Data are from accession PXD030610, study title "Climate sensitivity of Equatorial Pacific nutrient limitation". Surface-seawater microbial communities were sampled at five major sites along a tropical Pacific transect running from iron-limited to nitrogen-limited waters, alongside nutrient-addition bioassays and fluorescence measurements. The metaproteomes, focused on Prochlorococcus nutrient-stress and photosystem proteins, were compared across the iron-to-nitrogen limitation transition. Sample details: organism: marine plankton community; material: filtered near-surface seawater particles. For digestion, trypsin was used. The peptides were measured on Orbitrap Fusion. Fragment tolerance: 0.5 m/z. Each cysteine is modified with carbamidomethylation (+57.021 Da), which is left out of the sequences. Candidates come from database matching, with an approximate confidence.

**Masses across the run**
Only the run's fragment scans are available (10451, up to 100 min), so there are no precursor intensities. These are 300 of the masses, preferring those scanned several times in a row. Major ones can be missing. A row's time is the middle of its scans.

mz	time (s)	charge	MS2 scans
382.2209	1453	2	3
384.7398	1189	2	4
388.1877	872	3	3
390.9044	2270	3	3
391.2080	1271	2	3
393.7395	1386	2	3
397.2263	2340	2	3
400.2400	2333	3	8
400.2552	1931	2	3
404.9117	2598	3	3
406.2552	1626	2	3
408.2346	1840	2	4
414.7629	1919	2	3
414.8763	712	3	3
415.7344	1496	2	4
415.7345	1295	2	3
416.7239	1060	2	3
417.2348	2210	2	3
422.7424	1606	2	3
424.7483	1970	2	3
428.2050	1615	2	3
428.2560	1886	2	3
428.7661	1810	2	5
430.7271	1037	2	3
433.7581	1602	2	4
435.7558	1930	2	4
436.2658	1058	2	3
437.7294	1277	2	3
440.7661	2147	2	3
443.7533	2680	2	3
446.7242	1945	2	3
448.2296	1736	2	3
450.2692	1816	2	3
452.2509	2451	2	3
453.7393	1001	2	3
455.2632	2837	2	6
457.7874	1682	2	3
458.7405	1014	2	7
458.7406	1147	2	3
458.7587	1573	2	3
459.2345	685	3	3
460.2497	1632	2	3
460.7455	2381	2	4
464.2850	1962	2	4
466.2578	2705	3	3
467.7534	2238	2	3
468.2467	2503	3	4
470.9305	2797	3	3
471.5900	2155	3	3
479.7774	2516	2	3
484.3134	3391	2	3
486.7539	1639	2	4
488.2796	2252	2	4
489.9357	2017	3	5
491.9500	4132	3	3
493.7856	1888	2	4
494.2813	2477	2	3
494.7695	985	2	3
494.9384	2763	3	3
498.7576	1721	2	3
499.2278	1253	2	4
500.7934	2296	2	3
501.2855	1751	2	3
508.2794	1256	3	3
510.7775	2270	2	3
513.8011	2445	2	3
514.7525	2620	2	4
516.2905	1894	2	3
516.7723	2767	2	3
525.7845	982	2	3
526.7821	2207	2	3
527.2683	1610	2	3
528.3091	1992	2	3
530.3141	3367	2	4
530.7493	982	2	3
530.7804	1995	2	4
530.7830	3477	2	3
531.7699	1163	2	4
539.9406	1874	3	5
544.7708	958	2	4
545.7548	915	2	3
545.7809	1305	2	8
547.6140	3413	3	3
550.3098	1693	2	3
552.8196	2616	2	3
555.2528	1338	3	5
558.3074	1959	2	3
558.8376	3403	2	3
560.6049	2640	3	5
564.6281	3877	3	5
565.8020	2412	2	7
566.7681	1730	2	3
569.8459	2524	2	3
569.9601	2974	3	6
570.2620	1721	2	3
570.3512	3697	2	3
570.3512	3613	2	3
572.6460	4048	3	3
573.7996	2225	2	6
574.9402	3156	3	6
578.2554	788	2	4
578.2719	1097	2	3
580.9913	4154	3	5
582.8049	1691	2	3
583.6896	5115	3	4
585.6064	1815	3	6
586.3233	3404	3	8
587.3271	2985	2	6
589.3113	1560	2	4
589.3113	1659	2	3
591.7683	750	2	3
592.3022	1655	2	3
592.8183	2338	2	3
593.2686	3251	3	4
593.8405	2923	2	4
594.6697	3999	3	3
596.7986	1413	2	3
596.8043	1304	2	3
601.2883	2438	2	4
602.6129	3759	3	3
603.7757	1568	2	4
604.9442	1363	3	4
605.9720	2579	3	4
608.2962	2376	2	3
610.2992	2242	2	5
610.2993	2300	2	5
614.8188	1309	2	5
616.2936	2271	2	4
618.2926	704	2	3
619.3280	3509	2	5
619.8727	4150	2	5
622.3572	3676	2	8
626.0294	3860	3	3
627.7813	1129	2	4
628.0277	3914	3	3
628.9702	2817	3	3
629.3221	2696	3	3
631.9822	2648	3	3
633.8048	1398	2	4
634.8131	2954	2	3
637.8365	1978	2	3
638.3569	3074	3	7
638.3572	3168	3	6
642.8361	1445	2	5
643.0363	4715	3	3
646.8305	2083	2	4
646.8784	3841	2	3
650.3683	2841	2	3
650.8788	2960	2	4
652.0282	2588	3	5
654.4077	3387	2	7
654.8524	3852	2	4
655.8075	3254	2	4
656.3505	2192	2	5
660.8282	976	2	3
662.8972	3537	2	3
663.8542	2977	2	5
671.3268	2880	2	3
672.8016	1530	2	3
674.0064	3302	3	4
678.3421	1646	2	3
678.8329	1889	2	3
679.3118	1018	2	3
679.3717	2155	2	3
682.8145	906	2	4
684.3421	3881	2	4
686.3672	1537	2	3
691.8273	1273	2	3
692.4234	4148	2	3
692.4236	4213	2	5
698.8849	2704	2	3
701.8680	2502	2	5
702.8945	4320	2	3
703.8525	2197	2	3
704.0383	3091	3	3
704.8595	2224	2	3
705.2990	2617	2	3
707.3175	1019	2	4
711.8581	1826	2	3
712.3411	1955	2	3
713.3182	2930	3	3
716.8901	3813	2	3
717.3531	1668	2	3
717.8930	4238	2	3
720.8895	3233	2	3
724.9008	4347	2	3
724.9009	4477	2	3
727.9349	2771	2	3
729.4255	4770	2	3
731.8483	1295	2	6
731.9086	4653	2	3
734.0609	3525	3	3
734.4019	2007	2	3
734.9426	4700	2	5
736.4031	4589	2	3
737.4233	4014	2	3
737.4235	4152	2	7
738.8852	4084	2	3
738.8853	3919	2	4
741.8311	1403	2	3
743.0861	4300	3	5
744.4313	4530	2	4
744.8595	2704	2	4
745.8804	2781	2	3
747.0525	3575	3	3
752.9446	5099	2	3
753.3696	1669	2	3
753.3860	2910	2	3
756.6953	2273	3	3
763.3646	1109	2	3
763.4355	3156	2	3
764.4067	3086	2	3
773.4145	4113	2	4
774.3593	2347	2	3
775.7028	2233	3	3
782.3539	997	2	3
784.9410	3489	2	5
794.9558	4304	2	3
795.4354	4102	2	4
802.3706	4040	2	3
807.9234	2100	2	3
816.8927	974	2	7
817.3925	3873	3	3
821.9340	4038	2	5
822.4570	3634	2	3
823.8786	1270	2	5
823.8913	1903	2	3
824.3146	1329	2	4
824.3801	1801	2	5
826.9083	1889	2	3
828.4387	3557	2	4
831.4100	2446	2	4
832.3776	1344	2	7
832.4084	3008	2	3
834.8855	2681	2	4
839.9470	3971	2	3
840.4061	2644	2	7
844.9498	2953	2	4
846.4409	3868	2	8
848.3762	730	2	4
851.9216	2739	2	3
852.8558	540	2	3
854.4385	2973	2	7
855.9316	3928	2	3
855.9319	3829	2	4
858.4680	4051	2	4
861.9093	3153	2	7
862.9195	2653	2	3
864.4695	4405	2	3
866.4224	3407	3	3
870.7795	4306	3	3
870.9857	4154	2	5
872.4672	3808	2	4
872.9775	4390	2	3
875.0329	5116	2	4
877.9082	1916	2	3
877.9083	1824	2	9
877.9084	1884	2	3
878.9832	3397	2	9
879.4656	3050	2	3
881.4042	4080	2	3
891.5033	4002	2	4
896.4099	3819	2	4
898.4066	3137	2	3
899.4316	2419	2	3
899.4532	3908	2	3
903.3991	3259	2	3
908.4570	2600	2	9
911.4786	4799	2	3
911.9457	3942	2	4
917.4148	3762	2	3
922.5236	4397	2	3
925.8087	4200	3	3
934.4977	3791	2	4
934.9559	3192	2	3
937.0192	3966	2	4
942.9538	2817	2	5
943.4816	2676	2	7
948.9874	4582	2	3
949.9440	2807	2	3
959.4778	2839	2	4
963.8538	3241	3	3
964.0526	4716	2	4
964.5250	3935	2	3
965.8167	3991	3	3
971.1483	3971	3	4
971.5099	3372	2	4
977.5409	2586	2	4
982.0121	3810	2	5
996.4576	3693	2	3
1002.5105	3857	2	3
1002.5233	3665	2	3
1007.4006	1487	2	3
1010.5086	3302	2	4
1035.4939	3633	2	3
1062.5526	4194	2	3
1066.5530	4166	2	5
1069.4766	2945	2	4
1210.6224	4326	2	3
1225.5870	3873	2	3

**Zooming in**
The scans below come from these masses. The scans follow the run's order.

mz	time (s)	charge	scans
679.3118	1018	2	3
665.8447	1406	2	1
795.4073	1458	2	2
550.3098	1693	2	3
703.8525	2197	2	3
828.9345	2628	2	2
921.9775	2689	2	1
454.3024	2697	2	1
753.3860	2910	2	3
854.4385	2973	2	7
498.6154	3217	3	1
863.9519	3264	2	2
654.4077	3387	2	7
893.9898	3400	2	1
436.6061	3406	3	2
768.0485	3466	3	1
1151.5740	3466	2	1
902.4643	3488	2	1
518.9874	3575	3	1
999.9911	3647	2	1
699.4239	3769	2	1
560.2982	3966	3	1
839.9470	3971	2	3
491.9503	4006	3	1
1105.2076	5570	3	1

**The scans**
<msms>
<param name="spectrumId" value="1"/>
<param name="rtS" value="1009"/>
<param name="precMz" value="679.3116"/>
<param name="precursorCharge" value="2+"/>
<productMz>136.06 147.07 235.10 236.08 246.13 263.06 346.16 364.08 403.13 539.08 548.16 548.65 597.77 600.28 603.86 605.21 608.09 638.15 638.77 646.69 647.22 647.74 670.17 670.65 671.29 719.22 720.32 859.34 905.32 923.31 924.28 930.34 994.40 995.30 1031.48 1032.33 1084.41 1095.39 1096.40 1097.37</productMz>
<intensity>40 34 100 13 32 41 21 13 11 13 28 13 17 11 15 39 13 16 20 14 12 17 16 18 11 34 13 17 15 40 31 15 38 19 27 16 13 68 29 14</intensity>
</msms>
Peptide matches:
* YVTAGM[Oxidation]NPM[Oxidation]DVK	firm
Annotation: [(147.07, "y_1+"), (246.13, "y_2+"), (605.21, "y_5+"), (719.22, "y_6+"), (923.31, "y_8+"), (994.40, "y_9+"), (1095.39, "y_10+"), (548.16, "y_10++"), (597.77, "y_11++"), (263.06, "b_2+"), (364.08, "b_3+"), (905.32, "y_8-H2O+"), (346.16, "b_3-H2O+"), (235.10, "a_2+"), (1084.41, "a_10+"), (670.17, "precursor-H2O++"), (720.32, "y_6+ 13C"), (995.30, "y_9+ 13C"), (1096.40, "y_10+ 13C")]

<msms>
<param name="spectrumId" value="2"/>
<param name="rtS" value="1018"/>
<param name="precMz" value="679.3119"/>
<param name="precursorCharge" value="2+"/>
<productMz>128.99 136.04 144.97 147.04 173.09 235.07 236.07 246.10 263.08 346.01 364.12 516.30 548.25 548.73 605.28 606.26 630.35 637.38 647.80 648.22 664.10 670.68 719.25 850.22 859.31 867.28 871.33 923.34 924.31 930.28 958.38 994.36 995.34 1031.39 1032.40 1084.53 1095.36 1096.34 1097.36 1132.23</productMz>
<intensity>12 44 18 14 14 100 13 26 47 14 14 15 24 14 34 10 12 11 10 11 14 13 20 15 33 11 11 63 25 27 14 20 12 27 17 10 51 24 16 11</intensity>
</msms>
The same precursor as scan 1 and at about the same time. The peaks in common include scan 1's y_1+, y_2+, y_5+, y_6+, y_8+, y_9+, y_10+ and y_10++.
Peptide matches:
* YVTAGM[Oxidation]NPM[Oxidation]DVK	firm
Annotation: [(147.04, "y_1+"), (246.10, "y_2+"), (605.28, "y_5+"), (719.25, "y_6+"), (923.34, "y_8+"), (994.36, "y_9+"), (1095.36, "y_10+"), (548.25, "y_10++"), (263.08, "b_2+"), (364.12, "b_3+"), (850.22, "b_8+"), (128.99, "y_1-H2O+"), (235.07, "a_2+"), (606.26, "y_5+ 13C"), (924.31, "y_8+ 13C"), (995.34, "y_9+ 13C"), (1096.34, "y_10+ 13C")]

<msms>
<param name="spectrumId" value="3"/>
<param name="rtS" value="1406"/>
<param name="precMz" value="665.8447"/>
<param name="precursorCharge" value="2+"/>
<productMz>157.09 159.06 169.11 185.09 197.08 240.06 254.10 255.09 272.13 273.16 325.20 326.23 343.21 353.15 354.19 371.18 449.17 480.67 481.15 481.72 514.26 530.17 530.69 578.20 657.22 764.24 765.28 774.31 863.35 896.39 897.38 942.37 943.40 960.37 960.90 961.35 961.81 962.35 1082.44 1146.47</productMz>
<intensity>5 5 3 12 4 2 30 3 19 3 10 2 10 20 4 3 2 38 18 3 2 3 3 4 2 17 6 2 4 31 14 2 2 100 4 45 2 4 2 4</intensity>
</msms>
Peptide matches:
* IASVPVGEAM[Oxidation]QGR	firm
Annotation: [(578.20, "y_5+"), (764.24, "y_7+"), (863.35, "y_8+"), (960.37, "y_9+"), (480.67, "y_9++"), (530.17, "y_10++"), (1146.47, "y_11+"), (185.09, "b_2+"), (272.13, "b_3+"), (371.18, "b_4+"), (942.37, "y_9-H2O+"), (254.10, "b_3-H2O+"), (353.15, "b_4-H2O+"), (1082.44, "b_11-NH3+"), (343.21, "a_4+"), (765.28, "y_7+ 13C")]

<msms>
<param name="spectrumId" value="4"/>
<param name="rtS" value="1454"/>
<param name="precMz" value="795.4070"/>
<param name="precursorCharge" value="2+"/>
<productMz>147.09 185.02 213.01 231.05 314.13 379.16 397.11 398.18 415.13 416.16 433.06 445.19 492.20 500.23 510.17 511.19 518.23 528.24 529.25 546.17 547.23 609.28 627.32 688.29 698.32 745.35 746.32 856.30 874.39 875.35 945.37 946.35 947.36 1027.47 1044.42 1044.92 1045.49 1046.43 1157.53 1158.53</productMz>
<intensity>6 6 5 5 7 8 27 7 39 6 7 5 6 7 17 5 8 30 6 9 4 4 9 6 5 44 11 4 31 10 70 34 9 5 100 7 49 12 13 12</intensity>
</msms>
Peptide matches:
* ETTTIVAEGNEQAVK	firm
Annotation: [(147.09, "y_1+"), (445.19, "y_4+"), (688.29, "y_6+"), (745.35, "y_7+"), (874.39, "y_8+"), (945.37, "y_9+"), (1044.42, "y_10+"), (1157.53, "y_11+"), (231.05, "b_2+"), (433.06, "b_4+"), (546.17, "b_5+"), (856.30, "y_8-H2O+"), (1027.47, "y_10-NH3+"), (213.01, "b_2-H2O+"), (314.13, "b_3-H2O+"), (415.13, "b_4-H2O+"), (528.24, "b_5-H2O+"), (627.32, "b_6-H2O+"), (698.32, "b_7-H2O+"), (518.23, "a_5+"), (416.16, "b_4-H2O+ 13C"), (529.25, "b_5-H2O+ 13C"), (746.32, "y_7+ 13C"), (875.35, "y_8+ 13C"), (946.35, "y_9+ 13C"), (1158.53, "y_11+ 13C")]

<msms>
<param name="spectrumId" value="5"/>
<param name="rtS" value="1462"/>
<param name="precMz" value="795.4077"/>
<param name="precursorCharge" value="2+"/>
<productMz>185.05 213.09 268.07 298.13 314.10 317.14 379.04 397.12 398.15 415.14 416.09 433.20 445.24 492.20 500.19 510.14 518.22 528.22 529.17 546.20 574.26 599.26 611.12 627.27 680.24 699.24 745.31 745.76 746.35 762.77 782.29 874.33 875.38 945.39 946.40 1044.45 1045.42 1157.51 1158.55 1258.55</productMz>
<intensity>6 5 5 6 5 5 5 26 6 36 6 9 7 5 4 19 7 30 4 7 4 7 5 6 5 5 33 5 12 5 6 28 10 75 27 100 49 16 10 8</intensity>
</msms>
Same precursor as scan 4 and at about the same time. Recurring here: that scan's b_4+, b_5+, y_4+, y_7+, y_8+, y_9+, y_10+ and y_11+.
Peptide matches:
* ETTTIVAEGNEQAVK	firm
Annotation: [(317.14, "y_3+"), (445.24, "y_4+"), (574.26, "y_5+"), (745.31, "y_7+"), (874.33, "y_8+"), (945.39, "y_9+"), (1044.45, "y_10+"), (1157.51, "y_11+"), (1258.55, "y_12+"), (680.24, "y_13++"), (433.20, "b_4+"), (546.20, "b_5+"), (213.09, "b_2-H2O+"), (314.10, "b_3-H2O+"), (415.14, "b_4-H2O+"), (528.22, "b_5-H2O+"), (627.27, "b_6-H2O+"), (699.24, "b_7-NH3+"), (518.22, "a_5+"), (875.38, "y_8+ 13C"), (946.40, "y_9+ 13C"), (1045.42, "y_10+ 13C"), (1158.55, "y_11+ 13C")]

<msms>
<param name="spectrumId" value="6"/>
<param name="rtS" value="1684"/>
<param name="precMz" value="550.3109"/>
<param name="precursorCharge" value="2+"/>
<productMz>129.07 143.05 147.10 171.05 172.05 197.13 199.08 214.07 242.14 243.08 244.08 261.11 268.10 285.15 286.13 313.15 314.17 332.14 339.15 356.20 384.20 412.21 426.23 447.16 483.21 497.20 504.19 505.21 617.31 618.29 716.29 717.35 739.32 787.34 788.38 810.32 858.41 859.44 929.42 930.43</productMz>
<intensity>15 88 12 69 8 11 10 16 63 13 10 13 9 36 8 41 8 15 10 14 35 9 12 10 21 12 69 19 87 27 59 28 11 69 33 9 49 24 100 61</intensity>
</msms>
Peptide matches:
* AVAAAVLGDANK	firm
Annotation: [(147.10, "y_1+"), (261.11, "y_2+"), (332.14, "y_3+"), (447.16, "y_4+"), (504.19, "y_5+"), (617.31, "y_6+"), (716.29, "y_7+"), (787.34, "y_8+"), (858.41, "y_9+"), (929.42, "y_10+"), (171.05, "b_2+"), (242.14, "b_3+"), (313.15, "b_4+"), (384.20, "b_5+"), (483.21, "b_6+"), (129.07, "y_1-H2O+"), (143.05, "a_2+"), (214.07, "a_3+"), (285.15, "a_4+"), (356.20, "a_5+"), (505.21, "y_5+ 13C"), (618.29, "y_6+ 13C"), (717.35, "y_7+ 13C"), (788.38, "y_8+ 13C"), (859.44, "y_9+ 13C"), (930.43, "y_10+ 13C")]

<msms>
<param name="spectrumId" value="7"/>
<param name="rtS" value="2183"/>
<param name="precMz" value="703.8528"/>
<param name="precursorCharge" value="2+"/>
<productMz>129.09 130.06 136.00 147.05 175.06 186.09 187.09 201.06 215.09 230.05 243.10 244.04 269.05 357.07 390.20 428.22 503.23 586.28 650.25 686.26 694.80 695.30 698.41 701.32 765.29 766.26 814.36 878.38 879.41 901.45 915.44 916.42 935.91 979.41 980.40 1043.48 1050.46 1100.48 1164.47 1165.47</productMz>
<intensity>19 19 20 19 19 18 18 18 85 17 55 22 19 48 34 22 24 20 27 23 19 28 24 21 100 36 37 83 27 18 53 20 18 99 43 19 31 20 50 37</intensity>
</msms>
Peptide matches:
* LENATLDM[Oxidation]LGTGR	firm
Annotation: [(175.06, "y_1+"), (390.20, "y_4+"), (503.23, "y_5+"), (650.25, "y_6+"), (765.29, "y_7+"), (878.38, "y_8+"), (979.41, "y_9+"), (1050.46, "y_10+"), (1164.47, "y_11+"), (243.10, "b_2+"), (357.07, "b_3+"), (428.22, "b_4+"), (215.09, "a_2+"), (694.80, "precursor-H2O++"), (766.26, "y_7+ 13C"), (879.41, "y_8+ 13C"), (980.40, "y_9+ 13C"), (1165.47, "y_11+ 13C")]

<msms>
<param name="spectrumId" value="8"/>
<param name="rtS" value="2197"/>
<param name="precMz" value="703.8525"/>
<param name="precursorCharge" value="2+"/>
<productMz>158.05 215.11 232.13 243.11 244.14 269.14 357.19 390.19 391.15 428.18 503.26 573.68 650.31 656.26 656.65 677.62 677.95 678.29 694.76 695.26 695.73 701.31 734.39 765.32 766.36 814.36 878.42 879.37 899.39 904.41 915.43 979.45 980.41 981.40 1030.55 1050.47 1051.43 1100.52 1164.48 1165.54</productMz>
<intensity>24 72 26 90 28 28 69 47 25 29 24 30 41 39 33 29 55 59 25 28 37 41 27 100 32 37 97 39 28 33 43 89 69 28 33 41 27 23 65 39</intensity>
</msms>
Same precursor as scan 7 and at about the same time. Recurring here: that scan's y_4+, y_5+, y_6+, y_7+, y_8+, y_9+, y_10+ and y_11+.
Peptide matches:
* LENATLDM[Oxidation]LGTGR	firm
Annotation: [(232.13, "y_2+"), (390.19, "y_4+"), (503.26, "y_5+"), (650.31, "y_6+"), (765.32, "y_7+"), (878.42, "y_8+"), (979.45, "y_9+"), (1050.47, "y_10+"), (1164.48, "y_11+"), (243.11, "b_2+"), (357.19, "b_3+"), (428.18, "b_4+"), (904.41, "b_8+"), (158.05, "y_1-NH3+"), (215.11, "a_2+"), (694.76, "precursor-H2O++"), (766.36, "y_7+ 13C"), (879.37, "y_8+ 13C"), (980.41, "y_9+ 13C"), (1051.43, "y_10+ 13C"), (1165.54, "y_11+ 13C")]

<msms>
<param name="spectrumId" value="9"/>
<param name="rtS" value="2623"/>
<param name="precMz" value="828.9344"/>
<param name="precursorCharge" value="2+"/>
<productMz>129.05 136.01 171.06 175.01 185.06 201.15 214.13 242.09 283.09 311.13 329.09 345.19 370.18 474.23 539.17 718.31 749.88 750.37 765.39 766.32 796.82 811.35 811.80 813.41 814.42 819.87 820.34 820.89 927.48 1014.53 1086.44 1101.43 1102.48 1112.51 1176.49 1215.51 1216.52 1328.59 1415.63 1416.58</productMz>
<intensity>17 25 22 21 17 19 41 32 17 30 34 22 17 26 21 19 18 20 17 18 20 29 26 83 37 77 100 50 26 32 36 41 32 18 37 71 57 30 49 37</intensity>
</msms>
Peptide matches:
* QLSINSSNPELEIGR	firm
Annotation: [(175.01, "y_1+"), (345.19, "y_3+"), (474.23, "y_4+"), (813.41, "y_7+"), (927.48, "y_8+"), (1014.53, "y_9+"), (1101.43, "y_10+"), (1215.51, "y_11+"), (1328.59, "y_12+"), (1415.63, "y_13+"), (765.39, "y_14++"), (242.09, "b_2+"), (329.09, "b_3+"), (311.13, "b_3-H2O+"), (539.17, "b_5-NH3+"), (214.13, "a_2+"), (820.34, "precursor-H2O++"), (814.42, "y_7+ 13C"), (1102.48, "y_10+ 13C"), (1216.52, "y_11+ 13C"), (1416.58, "y_13+ 13C")]

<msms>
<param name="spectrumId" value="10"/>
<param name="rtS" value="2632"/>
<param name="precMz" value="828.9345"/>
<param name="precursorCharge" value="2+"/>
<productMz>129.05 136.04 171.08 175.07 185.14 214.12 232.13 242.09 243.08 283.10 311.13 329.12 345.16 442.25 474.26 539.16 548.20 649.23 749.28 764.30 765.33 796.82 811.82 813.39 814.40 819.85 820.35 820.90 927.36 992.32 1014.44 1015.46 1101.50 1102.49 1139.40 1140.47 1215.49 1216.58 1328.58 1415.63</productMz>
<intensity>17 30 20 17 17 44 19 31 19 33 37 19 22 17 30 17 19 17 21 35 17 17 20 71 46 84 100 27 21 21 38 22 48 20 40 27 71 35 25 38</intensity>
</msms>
Same precursor as scan 9 and at about the same time. The peaks in common include that scan's y_4+, y_7+, y_8+, y_9+, y_10+, y_11+, y_12+ and y_13+.
Peptide matches:
* QLSINSSNPELEIGR	firm
Annotation: [(175.07, "y_1+"), (232.13, "y_2+"), (345.16, "y_3+"), (474.26, "y_4+"), (813.39, "y_7+"), (927.36, "y_8+"), (1014.44, "y_9+"), (1101.50, "y_10+"), (1215.49, "y_11+"), (1328.58, "y_12+"), (1415.63, "y_13+"), (242.09, "b_2+"), (329.12, "b_3+"), (442.25, "b_4+"), (311.13, "b_3-H2O+"), (539.16, "b_5-NH3+"), (214.12, "a_2+"), (820.35, "precursor-H2O++"), (814.40, "y_7+ 13C"), (1015.46, "y_9+ 13C"), (1102.49, "y_10+ 13C"), (1216.58, "y_11+ 13C")]

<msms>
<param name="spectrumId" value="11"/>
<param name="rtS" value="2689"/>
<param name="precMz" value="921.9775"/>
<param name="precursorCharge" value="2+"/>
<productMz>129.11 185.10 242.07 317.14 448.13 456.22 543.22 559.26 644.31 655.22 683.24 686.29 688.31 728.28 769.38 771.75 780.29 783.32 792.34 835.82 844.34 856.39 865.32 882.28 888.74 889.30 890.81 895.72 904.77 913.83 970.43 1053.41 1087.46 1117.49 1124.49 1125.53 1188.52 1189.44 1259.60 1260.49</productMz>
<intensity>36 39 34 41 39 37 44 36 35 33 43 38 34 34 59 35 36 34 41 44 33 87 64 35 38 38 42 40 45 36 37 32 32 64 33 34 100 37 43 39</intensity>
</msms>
Peptide matches:
* AIEAAQAAM[Oxidation]NSPLLEAAR	tentative
* ALEAAQAAM[Oxidation]NSPLLEAAR	tentative
The sequence fits with Ile and with Leu.
Annotation, taking the likeliest candidate: [(317.14, "y_3+"), (559.26, "y_5+"), (769.38, "y_7+"), (856.39, "y_8+"), (970.43, "y_9+"), (1117.49, "y_10+"), (1188.52, "y_11+"), (1259.60, "y_12+"), (185.10, "b_2+"), (456.22, "b_5+"), (655.22, "b_7+"), (1189.44, "y_11+ 13C"), (1260.49, "y_12+ 13C")]

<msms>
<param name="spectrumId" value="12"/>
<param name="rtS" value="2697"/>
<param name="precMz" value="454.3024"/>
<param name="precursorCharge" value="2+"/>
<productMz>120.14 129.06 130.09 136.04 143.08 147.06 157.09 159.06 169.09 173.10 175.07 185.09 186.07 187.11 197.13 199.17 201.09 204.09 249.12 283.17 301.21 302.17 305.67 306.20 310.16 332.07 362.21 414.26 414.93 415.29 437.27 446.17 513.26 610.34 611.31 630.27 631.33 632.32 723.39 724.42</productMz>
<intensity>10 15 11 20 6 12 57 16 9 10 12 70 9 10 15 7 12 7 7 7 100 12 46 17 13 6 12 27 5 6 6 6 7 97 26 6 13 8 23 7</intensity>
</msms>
Peptide matches:
* AIIPVLPGK	firm
Annotation: [(147.06, "y_1+"), (204.09, "y_2+"), (301.21, "y_3+"), (414.26, "y_4+"), (513.26, "y_5+"), (610.34, "y_6+"), (305.67, "y_6++"), (723.39, "y_7+"), (362.21, "y_7++"), (185.09, "b_2+"), (129.06, "y_1-H2O+"), (187.11, "y_2-NH3+"), (283.17, "y_3-H2O+"), (157.09, "a_2+"), (611.31, "y_6+ 13C"), (724.42, "y_7+ 13C")]

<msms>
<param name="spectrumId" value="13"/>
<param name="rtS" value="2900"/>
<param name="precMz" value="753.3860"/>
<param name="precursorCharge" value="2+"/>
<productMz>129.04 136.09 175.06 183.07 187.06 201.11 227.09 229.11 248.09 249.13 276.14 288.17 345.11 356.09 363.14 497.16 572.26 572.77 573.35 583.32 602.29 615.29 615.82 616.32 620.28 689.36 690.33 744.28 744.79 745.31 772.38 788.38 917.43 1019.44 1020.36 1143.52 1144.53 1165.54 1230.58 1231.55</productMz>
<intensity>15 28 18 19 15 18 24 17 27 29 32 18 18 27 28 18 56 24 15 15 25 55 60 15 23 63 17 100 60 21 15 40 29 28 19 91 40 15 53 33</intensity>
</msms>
Peptide matches:
* QFSPEEVSSQVLR	firm
Annotation: [(175.06, "y_1+"), (288.17, "y_2+"), (602.29, "y_5+"), (689.36, "y_6+"), (788.38, "y_7+"), (917.43, "y_8+"), (1143.52, "y_10+"), (572.77, "y_10++"), (1230.58, "y_11+"), (615.82, "y_11++"), (276.14, "b_2+"), (363.14, "b_3+"), (497.16, "y_4-H2O+"), (345.11, "b_3-H2O+"), (248.09, "a_2+"), (744.28, "precursor-H2O++"), (690.33, "y_6+ 13C"), (1144.53, "y_10+ 13C"), (1231.55, "y_11+ 13C")]

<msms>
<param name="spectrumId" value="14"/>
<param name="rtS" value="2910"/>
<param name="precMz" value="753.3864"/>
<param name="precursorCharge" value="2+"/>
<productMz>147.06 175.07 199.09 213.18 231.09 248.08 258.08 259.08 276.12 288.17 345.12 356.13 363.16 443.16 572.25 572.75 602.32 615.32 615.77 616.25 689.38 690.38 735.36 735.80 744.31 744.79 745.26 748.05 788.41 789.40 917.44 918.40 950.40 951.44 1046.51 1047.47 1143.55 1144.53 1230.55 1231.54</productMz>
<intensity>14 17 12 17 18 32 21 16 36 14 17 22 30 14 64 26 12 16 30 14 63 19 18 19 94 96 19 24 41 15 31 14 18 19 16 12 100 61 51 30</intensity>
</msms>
Same precursor as scan 13 and at about the same time. Recurring here: that scan's y_5+, y_6+, y_7+, y_8+, y_10+, y_10++, y_11+ and y_11++.
Peptide matches:
* QFSPEEVSSQVLR	firm
Annotation: [(175.07, "y_1+"), (288.17, "y_2+"), (602.32, "y_5+"), (689.38, "y_6+"), (788.41, "y_7+"), (917.44, "y_8+"), (1046.51, "y_9+"), (1143.55, "y_10+"), (572.75, "y_10++"), (1230.55, "y_11+"), (615.77, "y_11++"), (276.12, "b_2+"), (363.16, "b_3+"), (258.08, "b_2-H2O+"), (345.12, "b_3-H2O+"), (443.16, "b_4-NH3+"), (248.08, "a_2+"), (744.79, "precursor-H2O++"), (690.38, "y_6+ 13C"), (789.40, "y_7+ 13C"), (918.40, "y_8+ 13C"), (1047.47, "y_9+ 13C"), (1144.53, "y_10+ 13C"), (1231.54, "y_11+ 13C")]

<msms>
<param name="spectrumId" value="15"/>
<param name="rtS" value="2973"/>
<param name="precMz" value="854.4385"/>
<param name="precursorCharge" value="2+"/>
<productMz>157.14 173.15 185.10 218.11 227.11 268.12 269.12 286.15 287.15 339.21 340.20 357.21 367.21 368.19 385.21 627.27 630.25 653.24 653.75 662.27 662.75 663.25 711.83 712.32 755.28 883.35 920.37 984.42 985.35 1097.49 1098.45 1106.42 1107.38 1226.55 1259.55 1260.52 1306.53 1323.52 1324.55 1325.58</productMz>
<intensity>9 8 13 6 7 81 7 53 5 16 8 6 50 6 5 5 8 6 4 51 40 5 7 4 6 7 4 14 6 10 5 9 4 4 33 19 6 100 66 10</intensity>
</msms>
Peptide matches: no confident match

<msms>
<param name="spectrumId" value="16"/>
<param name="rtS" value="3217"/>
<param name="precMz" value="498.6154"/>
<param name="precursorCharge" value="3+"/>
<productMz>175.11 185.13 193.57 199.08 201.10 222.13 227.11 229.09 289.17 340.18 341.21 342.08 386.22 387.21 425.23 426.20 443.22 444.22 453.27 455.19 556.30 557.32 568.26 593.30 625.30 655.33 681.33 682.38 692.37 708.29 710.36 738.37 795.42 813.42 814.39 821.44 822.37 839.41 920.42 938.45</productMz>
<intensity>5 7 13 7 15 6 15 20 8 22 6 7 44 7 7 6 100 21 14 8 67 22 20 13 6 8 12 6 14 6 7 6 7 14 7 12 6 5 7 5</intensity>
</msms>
Peptide matches:
* IDPELIGTVIGPGGR	firm
Annotation: [(175.11, "y_1+"), (289.17, "y_3+"), (386.22, "y_4+"), (193.57, "y_4++"), (443.22, "y_5+"), (222.13, "y_5++"), (556.30, "y_6+"), (655.33, "y_7+"), (813.42, "y_9+"), (229.09, "b_2+"), (455.19, "b_4+"), (568.26, "b_5+"), (681.33, "b_6+"), (738.37, "b_7+"), (839.41, "b_8+"), (938.45, "b_9+"), (425.23, "y_5-H2O+"), (795.42, "y_9-H2O+"), (821.44, "b_8-H2O+"), (920.42, "b_9-H2O+"), (201.10, "a_2+"), (387.21, "y_4+ 13C"), (444.22, "y_5+ 13C"), (557.32, "y_6+ 13C"), (682.38, "b_6+ 13C"), (814.39, "y_9+ 13C"), (822.37, "b_8-H2O+ 13C")]

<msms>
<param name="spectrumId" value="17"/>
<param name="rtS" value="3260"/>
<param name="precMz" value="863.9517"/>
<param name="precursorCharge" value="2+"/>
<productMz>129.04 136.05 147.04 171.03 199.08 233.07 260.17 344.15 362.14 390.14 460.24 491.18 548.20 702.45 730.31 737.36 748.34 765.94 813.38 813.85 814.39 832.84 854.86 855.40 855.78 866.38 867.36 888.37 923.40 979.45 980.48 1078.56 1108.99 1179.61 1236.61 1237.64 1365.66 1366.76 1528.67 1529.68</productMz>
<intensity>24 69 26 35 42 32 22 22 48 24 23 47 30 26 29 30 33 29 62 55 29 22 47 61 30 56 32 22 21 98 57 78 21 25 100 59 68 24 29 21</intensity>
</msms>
Peptide matches:
* TPYEGTVIENYSLLK	firm
Annotation: [(147.04, "y_1+"), (260.17, "y_2+"), (460.24, "y_4+"), (737.36, "y_6+"), (866.38, "y_7+"), (979.45, "y_8+"), (1078.56, "y_9+"), (1179.61, "y_10+"), (1236.61, "y_11+"), (1365.66, "y_12+"), (1528.67, "y_13+"), (813.38, "y_14++"), (199.08, "b_2+"), (362.14, "b_3+"), (491.18, "b_4+"), (548.20, "b_5+"), (748.34, "b_7+"), (129.04, "y_1-H2O+"), (344.15, "b_3-H2O+"), (730.31, "b_7-H2O+"), (171.03, "a_2+"), (854.86, "precursor-H2O++"), (136.05, "immonium Y"), (867.36, "y_7+ 13C"), (980.48, "y_8+ 13C"), (1237.64, "y_11+ 13C"), (1366.76, "y_12+ 13C"), (1529.68, "y_13+ 13C")]

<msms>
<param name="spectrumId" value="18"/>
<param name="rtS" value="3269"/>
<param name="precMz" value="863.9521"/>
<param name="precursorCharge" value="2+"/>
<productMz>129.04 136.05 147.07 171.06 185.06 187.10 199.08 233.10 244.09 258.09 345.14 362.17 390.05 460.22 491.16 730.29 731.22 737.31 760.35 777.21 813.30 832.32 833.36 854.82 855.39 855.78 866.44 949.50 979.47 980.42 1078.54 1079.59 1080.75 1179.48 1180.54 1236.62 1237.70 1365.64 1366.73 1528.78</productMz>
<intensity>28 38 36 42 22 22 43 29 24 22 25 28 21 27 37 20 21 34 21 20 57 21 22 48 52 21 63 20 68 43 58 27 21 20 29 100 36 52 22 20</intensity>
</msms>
Same precursor as scan 17 and at about the same time. Shared peaks include that scan's y_7+, y_8+, y_9+, y_10+, y_11+, y_12+, y_13+ and y_14++.
Peptide matches:
* TPYEGTVIENYSLLK	firm
Annotation: [(147.07, "y_1+"), (460.22, "y_4+"), (737.31, "y_6+"), (866.44, "y_7+"), (979.47, "y_8+"), (1078.54, "y_9+"), (1179.48, "y_10+"), (1236.62, "y_11+"), (1365.64, "y_12+"), (1528.78, "y_13+"), (813.30, "y_14++"), (199.08, "b_2+"), (362.17, "b_3+"), (491.16, "b_4+"), (129.04, "y_1-H2O+"), (730.29, "b_7-H2O+"), (731.22, "b_7-NH3+"), (171.06, "a_2+"), (833.36, "a_8+"), (854.82, "precursor-H2O++"), (136.05, "immonium Y"), (980.42, "y_8+ 13C"), (1079.59, "y_9+ 13C"), (1237.70, "y_11+ 13C"), (1366.73, "y_12+ 13C")]

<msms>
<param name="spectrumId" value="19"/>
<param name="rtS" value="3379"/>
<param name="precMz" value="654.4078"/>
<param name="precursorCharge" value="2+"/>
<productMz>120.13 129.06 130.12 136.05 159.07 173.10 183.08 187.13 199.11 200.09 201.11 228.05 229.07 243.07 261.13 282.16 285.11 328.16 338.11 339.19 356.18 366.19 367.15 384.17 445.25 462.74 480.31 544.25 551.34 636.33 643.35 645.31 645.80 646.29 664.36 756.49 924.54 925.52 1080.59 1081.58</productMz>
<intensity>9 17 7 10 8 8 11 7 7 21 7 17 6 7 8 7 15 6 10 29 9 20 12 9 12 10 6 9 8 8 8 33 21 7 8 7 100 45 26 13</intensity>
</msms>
Peptide matches:
* QVGVPALVVALNK	firm
Annotation: [(261.13, "y_2+"), (445.25, "y_4+"), (544.25, "y_5+"), (643.35, "y_6+"), (756.49, "y_7+"), (924.54, "y_9+"), (462.74, "y_9++"), (1080.59, "y_11+"), (228.05, "b_2+"), (285.11, "b_3+"), (384.17, "b_4+"), (129.06, "y_1-H2O+"), (243.07, "y_2-H2O+"), (366.19, "b_4-H2O+"), (200.09, "a_2+"), (356.18, "a_4+ or y_3-H2O+"), (645.31, "precursor-H2O++"), (925.52, "y_9+ 13C"), (1081.58, "y_11+ 13C")]

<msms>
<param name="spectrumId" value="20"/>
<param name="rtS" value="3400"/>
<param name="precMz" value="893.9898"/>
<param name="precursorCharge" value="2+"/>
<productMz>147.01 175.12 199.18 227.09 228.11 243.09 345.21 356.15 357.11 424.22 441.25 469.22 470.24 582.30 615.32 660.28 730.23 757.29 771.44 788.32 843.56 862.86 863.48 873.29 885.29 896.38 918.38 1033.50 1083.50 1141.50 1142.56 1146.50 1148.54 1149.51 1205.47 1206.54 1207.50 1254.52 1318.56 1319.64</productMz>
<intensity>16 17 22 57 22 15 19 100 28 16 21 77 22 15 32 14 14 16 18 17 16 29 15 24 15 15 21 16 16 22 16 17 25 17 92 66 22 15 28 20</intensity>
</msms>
Peptide matches:
* LLEILGDDM[Oxidation]GVNGVVVK	firm
Annotation: [(147.01, "y_1+"), (345.21, "y_3+"), (615.32, "y_6+"), (771.44, "y_8+"), (918.38, "y_9+"), (1033.50, "y_10+"), (1148.54, "y_11+"), (1205.47, "y_12+"), (1318.56, "y_13+"), (660.28, "y_13++"), (227.09, "b_2+"), (356.15, "b_3+"), (469.22, "b_4+"), (582.30, "b_5+"), (199.18, "a_2+"), (441.25, "a_4+"), (357.11, "b_3+ 13C"), (470.24, "b_4+ 13C"), (1149.51, "y_11+ 13C"), (1206.54, "y_12+ 13C"), (1319.64, "y_13+ 13C")]

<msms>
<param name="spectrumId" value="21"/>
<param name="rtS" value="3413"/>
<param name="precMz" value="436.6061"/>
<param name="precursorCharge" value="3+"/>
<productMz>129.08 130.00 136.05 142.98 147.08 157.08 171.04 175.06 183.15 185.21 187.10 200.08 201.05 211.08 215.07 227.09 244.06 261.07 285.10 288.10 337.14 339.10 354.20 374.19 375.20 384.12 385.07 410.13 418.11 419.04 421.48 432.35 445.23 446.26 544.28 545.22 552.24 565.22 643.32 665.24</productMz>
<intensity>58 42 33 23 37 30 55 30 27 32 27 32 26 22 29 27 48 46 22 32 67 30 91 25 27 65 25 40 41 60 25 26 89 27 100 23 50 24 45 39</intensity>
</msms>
Same neutral mass as scan 19, in a different charge state. Shared peaks include that scan's b_3+, b_4+, y_2+, y_4+, y_5+ and y_6+.
Peptide matches:
* QVGVPALVVALNK	firm
Annotation: [(147.08, "y_1+"), (261.07, "y_2+"), (374.19, "y_3+"), (445.23, "y_4+"), (544.28, "y_5+"), (643.32, "y_6+"), (285.10, "b_3+"), (142.98, "b_3++"), (384.12, "b_4+"), (552.24, "b_6+"), (665.24, "b_7+"), (432.35, "b_9++"), (211.08, "b_2-NH3+"), (200.08, "a_2+"), (446.26, "y_4+ 13C"), (545.22, "y_5+ 13C")]

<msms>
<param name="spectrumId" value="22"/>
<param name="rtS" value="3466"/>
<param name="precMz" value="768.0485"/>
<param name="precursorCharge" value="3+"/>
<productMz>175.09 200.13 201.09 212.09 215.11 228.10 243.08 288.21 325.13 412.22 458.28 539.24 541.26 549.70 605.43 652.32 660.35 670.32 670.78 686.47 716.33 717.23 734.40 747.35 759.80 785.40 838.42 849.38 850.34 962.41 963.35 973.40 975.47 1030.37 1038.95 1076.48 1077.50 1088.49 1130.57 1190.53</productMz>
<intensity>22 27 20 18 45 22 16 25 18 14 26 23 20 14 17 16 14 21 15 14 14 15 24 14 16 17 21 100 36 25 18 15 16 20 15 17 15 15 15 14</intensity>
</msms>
Peptide matches:
* EIPNISEESLNNLDEM[Oxidation]GIIR	firm
Annotation: [(175.09, "y_1+"), (288.21, "y_2+"), (458.28, "y_4+"), (734.40, "y_6+"), (849.38, "y_7+"), (962.41, "y_8+"), (1076.48, "y_9+"), (1190.53, "y_10+"), (652.32, "y_11++"), (1030.37, "y_18++"), (243.08, "b_2+"), (670.78, "b_12++"), (716.33, "y_6-H2O+"), (717.23, "y_6-NH3+"), (215.11, "a_2+"), (539.24, "a_5+ or y_9++"), (850.34, "y_7+ 13C"), (963.35, "y_8+ 13C")]

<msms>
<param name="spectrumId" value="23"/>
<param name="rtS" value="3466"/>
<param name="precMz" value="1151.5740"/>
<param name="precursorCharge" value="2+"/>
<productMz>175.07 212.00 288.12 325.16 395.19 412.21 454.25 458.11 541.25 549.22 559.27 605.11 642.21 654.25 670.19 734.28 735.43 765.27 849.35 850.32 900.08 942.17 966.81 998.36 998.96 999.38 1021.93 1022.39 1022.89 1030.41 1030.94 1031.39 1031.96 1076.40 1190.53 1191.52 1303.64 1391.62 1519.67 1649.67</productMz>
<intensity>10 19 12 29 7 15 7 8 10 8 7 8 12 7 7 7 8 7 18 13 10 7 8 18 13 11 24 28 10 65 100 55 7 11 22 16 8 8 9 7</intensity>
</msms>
Same neutral mass as scan 22, at another charge and at about the same time. Recurring here: scan 22's y_1+, y_2+, y_4+, y_6+, y_7+, y_9+ and y_10+.
Peptide matches:
* EIPNISEESLNNLDEM[Oxidation]GIIR	firm
Annotation: [(175.07, "y_1+"), (288.12, "y_2+"), (458.11, "y_4+"), (605.11, "y_5+"), (734.28, "y_6+"), (849.35, "y_7+"), (1076.40, "y_9+"), (1190.53, "y_10+"), (1303.64, "y_11+"), (1519.67, "y_13+"), (1030.94, "y_18++"), (454.25, "b_4+"), (654.25, "b_6+"), (999.38, "b_9+"), (549.22, "b_5-H2O+"), (765.27, "b_7-H2O+"), (1191.52, "y_10+ 13C")]

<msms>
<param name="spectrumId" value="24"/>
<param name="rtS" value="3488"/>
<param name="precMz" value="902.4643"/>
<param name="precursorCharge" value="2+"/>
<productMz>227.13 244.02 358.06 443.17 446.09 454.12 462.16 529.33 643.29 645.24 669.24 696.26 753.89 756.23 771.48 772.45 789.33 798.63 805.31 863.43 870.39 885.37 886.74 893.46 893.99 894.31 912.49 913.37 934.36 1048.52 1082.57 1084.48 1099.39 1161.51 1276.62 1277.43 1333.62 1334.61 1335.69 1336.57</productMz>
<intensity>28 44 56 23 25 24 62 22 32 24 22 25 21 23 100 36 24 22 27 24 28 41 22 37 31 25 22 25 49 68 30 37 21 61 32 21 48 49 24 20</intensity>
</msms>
Peptide matches:
* NEGGIGDINYPLVSDLK	firm
Annotation: [(462.16, "y_4+"), (771.48, "y_7+"), (934.36, "y_8+"), (1048.52, "y_9+"), (1161.51, "y_10+"), (1276.62, "y_11+"), (1333.62, "y_12+"), (244.02, "b_2+"), (358.06, "b_4+"), (643.29, "b_7+"), (756.23, "b_8+"), (870.39, "b_9+"), (227.13, "b_2-NH3+"), (454.12, "b_5-NH3+"), (443.17, "a_5+"), (893.46, "precursor-H2O++"), (772.45, "y_7+ 13C"), (1277.43, "y_11+ 13C"), (1334.61, "y_12+ 13C")]

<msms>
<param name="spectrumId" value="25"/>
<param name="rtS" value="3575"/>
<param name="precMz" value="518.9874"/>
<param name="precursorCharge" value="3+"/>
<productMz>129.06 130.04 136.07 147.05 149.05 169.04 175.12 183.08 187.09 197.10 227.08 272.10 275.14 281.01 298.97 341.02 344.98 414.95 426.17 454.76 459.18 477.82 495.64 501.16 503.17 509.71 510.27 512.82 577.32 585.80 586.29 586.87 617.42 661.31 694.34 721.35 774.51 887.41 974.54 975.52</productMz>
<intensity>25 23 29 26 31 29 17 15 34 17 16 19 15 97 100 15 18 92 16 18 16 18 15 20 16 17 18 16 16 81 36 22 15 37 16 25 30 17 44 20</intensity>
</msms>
Peptide matches:
* ITGLPVSIISDAIKK	firm
Annotation: [(147.05, "y_1+"), (275.14, "y_2+"), (459.18, "y_4+"), (661.31, "y_6+"), (774.51, "y_7+"), (887.41, "y_8+"), (974.54, "y_9+"), (585.80, "y_11++"), (721.35, "y_14++"), (272.10, "b_3+"), (129.06, "y_1-H2O+"), (197.10, "b_2-H2O+"), (187.09, "a_2+"), (975.52, "y_9+ 13C")]

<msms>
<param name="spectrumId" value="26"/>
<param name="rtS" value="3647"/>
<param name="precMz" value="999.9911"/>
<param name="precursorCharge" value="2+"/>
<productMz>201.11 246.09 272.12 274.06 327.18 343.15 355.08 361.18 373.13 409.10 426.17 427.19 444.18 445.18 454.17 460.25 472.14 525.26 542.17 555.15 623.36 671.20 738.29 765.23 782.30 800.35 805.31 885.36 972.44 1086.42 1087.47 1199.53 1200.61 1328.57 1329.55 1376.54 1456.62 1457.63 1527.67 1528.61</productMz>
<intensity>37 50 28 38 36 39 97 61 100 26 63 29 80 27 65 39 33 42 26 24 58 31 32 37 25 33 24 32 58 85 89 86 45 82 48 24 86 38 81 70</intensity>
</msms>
Peptide matches:
* VGDTVAQELNSFDYVDVK	firm
Annotation: [(246.09, "y_2+"), (361.18, "y_3+"), (460.25, "y_4+"), (623.36, "y_5+"), (738.29, "y_6+"), (885.36, "y_7+"), (972.44, "y_8+"), (1086.42, "y_9+"), (1199.53, "y_10+"), (1328.57, "y_11+"), (1456.62, "y_12+"), (1527.67, "y_13+"), (272.12, "b_3+"), (373.13, "b_4+"), (472.14, "b_5+"), (671.20, "b_7+"), (800.35, "b_8+"), (1376.54, "b_13+"), (355.08, "b_4-H2O+"), (454.17, "b_5-H2O+"), (525.26, "b_6-H2O+"), (782.30, "b_8-H2O+"), (444.18, "a_5+"), (805.31, "y_14-H2O++ or y_14-NH3++"), (1200.61, "y_10+ 13C"), (1329.55, "y_11+ 13C"), (1457.63, "y_12+ 13C"), (1528.61, "y_13+ 13C")]

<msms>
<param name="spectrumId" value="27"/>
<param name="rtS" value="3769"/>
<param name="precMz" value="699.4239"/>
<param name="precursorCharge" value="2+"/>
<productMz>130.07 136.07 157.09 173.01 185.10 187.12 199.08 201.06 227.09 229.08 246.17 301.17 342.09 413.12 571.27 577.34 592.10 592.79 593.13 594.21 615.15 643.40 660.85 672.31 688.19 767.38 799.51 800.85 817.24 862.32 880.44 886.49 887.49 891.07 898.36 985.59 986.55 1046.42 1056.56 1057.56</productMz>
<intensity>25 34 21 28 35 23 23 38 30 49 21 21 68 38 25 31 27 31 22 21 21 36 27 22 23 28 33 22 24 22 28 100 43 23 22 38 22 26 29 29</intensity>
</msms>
Peptide matches:
* DLLAVSGVGINLVK	firm
Annotation: [(246.17, "y_2+"), (643.40, "y_6+"), (799.51, "y_8+"), (886.49, "y_9+"), (985.59, "y_10+"), (1056.56, "y_11+"), (229.08, "b_2+"), (342.09, "b_3+"), (413.12, "b_4+"), (130.07, "y_1-NH3+"), (201.06, "a_2+"), (571.27, "a_6+"), (887.49, "y_9+ 13C"), (986.55, "y_10+ 13C")]

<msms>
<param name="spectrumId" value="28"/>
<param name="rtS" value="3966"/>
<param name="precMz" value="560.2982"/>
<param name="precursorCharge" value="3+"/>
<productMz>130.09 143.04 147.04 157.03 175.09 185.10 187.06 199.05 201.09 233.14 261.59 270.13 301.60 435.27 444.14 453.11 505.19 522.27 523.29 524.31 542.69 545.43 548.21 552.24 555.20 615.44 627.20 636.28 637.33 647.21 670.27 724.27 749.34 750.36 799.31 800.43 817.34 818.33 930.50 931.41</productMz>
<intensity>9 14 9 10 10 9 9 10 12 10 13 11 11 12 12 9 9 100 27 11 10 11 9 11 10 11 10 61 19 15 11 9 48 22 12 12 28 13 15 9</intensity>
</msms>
Peptide matches:
* VGLIGDDFILNPSYR	firm
Annotation: [(175.09, "y_1+"), (261.59, "y_4++"), (636.28, "y_5+"), (749.34, "y_6+"), (157.03, "b_2+"), (270.13, "b_3+"), (555.20, "b_6+"), (670.27, "b_7+"), (817.34, "b_8+"), (930.50, "b_9+"), (799.31, "b_8-H2O+"), (505.19, "y_8++ or y_4-NH3+"), (522.27, "y_4+ or b_10++"), (637.33, "y_5+ 13C"), (750.36, "y_6+ 13C"), (818.33, "b_8+ 13C"), (931.41, "b_9+ 13C")]

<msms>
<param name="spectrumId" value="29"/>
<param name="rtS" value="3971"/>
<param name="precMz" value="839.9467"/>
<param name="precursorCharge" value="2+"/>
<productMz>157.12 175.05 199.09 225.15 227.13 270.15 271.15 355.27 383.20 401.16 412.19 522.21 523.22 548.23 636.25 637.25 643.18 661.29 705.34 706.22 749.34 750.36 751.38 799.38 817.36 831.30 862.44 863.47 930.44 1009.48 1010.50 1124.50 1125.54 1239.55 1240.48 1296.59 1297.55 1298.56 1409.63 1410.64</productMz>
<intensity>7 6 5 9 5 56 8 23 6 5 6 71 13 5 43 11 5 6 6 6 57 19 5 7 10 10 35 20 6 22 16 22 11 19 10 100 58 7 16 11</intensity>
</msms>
The same neutral mass as scan 28, in a different charge state and at about the same time. Recurring here: scan 28's b_3+, b_8+, b_9+, y_1+, y_5+ and y_6+.
Peptide matches:
* VGLIGDDFILNPSYR	firm
Annotation: [(175.05, "y_1+"), (522.21, "y_4+"), (636.25, "y_5+"), (749.34, "y_6+"), (862.44, "y_7+"), (1009.48, "y_8+"), (1124.50, "y_9+"), (1239.55, "y_10+"), (1296.59, "y_11+"), (1409.63, "y_12+"), (705.34, "y_12++"), (270.15, "b_3+"), (383.20, "b_4+"), (817.36, "b_8+"), (930.44, "b_9+"), (799.38, "b_8-H2O+"), (355.27, "a_4+"), (412.19, "a_5+"), (523.22, "y_4+ 13C"), (637.25, "y_5+ 13C"), (750.36, "y_6+ 13C"), (863.47, "y_7+ 13C"), (1010.50, "y_8+ 13C"), (1125.54, "y_9+ 13C"), (1240.48, "y_10+ 13C"), (1297.55, "y_11+ 13C"), (1410.64, "y_12+ 13C")]

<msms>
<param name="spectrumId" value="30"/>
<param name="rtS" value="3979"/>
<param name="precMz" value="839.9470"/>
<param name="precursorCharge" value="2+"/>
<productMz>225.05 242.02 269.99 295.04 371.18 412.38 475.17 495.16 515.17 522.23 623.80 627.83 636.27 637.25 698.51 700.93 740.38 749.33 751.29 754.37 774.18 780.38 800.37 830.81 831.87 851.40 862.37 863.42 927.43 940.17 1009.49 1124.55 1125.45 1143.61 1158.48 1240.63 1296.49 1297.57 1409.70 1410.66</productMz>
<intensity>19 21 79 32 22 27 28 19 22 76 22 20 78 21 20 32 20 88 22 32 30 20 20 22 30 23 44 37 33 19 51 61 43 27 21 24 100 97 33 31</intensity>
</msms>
The same precursor as scan 29 and at about the same time. Shared peaks include scan 29's y_4+, y_5+, y_6+, y_7+, y_8+, y_9+, y_11+ and y_12+.
Peptide matches:
* VGLIGDDFILNPSYR	firm
Annotation: [(522.23, "y_4+"), (636.27, "y_5+"), (749.33, "y_6+"), (862.37, "y_7+"), (1009.49, "y_8+"), (1124.55, "y_9+"), (1296.49, "y_11+"), (1409.70, "y_12+"), (269.99, "b_3+"), (800.37, "b_8-NH3+"), (242.02, "a_3+"), (412.38, "a_5+"), (830.81, "precursor-H2O++"), (831.87, "precursor-NH3++"), (637.25, "y_5+ 13C"), (1125.45, "y_9+ 13C"), (1297.57, "y_11+ 13C"), (1410.66, "y_12+ 13C")]

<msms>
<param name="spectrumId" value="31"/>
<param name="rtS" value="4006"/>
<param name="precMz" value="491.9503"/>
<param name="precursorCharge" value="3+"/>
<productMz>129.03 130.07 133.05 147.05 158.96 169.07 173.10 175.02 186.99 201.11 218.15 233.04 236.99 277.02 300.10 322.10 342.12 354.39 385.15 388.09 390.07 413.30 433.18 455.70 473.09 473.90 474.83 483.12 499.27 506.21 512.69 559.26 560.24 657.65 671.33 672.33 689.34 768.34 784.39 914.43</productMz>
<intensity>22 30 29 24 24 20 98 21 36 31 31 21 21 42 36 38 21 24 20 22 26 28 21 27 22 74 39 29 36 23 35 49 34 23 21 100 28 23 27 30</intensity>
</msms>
Peptide matches:
* TVVIM[Oxidation]ELINNIAK	firm
Annotation: [(147.05, "y_1+"), (218.15, "y_2+"), (559.26, "y_5+"), (672.33, "y_6+"), (914.43, "y_8+"), (201.11, "b_2+"), (300.10, "b_3+"), (413.30, "b_4+"), (689.34, "b_6+"), (129.03, "y_1-H2O+"), (130.07, "y_1-NH3+"), (671.33, "b_6-H2O+"), (784.39, "b_7-H2O+"), (506.21, "b_9-H2O++"), (173.10, "a_2+")]

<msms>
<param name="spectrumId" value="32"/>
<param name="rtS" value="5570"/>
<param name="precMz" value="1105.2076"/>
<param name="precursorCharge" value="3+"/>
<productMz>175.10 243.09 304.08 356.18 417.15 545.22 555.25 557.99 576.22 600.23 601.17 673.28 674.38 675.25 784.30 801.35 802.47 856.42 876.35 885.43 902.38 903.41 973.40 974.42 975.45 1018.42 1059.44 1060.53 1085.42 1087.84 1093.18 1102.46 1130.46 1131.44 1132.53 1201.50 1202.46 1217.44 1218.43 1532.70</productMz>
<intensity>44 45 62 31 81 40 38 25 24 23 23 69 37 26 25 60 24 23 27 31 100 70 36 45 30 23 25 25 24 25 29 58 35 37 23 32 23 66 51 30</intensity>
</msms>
Peptide matches:
* LELAQFDELAAFSQFASDLDEATQQQLER	firm
Annotation: [(175.10, "y_1+"), (304.08, "y_2+"), (417.15, "y_3+"), (545.22, "y_4+"), (673.28, "y_5+"), (801.35, "y_6+"), (902.38, "y_7+"), (973.40, "y_8+"), (1102.46, "y_9+"), (1217.44, "y_10+"), (1532.70, "y_13+"), (876.35, "y_15++"), (243.09, "b_2+"), (356.18, "b_3+"), (555.25, "b_5+"), (1059.44, "b_9+"), (1130.46, "b_10+"), (1201.50, "b_11+"), (784.30, "y_6-NH3+"), (1085.42, "y_9-NH3+"), (674.38, "y_5+ 13C"), (903.41, "y_7+ 13C"), (1202.46, "b_11+ 13C"), (1218.43, "y_10+ 13C")]

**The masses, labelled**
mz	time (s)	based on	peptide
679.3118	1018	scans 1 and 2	YVTAGM[Oxidation]NPM[Oxidation]DVK
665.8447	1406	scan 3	IASVPVGEAM[Oxidation]QGR
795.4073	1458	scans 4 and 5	ETTTIVAEGNEQAVK
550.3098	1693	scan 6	AVAAAVLGDANK
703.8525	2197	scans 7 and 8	LENATLDM[Oxidation]LGTGR
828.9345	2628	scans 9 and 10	QLSINSSNPELEIGR
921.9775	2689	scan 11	AIEAAQAAM[Oxidation]NSPLLEAAR (I or L uncertain)
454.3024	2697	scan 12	AIIPVLPGK
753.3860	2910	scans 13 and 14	QFSPEEVSSQVLR
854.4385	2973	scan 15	unassigned
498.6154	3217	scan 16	IDPELIGTVIGPGGR
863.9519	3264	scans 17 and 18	TPYEGTVIENYSLLK
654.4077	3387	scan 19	QVGVPALVVALNK
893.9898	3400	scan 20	LLEILGDDM[Oxidation]GVNGVVVK
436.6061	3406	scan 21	QVGVPALVVALNK
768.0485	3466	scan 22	EIPNISEESLNNLDEM[Oxidation]GIIR
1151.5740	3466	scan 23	EIPNISEESLNNLDEM[Oxidation]GIIR
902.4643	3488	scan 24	NEGGIGDINYPLVSDLK
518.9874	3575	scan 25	ITGLPVSIISDAIKK
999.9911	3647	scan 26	VGDTVAQELNSFDYVDVK
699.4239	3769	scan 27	DLLAVSGVGINLVK
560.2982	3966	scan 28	VGLIGDDFILNPSYR
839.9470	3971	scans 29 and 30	VGLIGDDFILNPSYR
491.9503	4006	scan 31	TVVIM[Oxidation]ELINNIAK
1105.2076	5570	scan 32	LELAQFDELAAFSQFASDLDEATQQQLER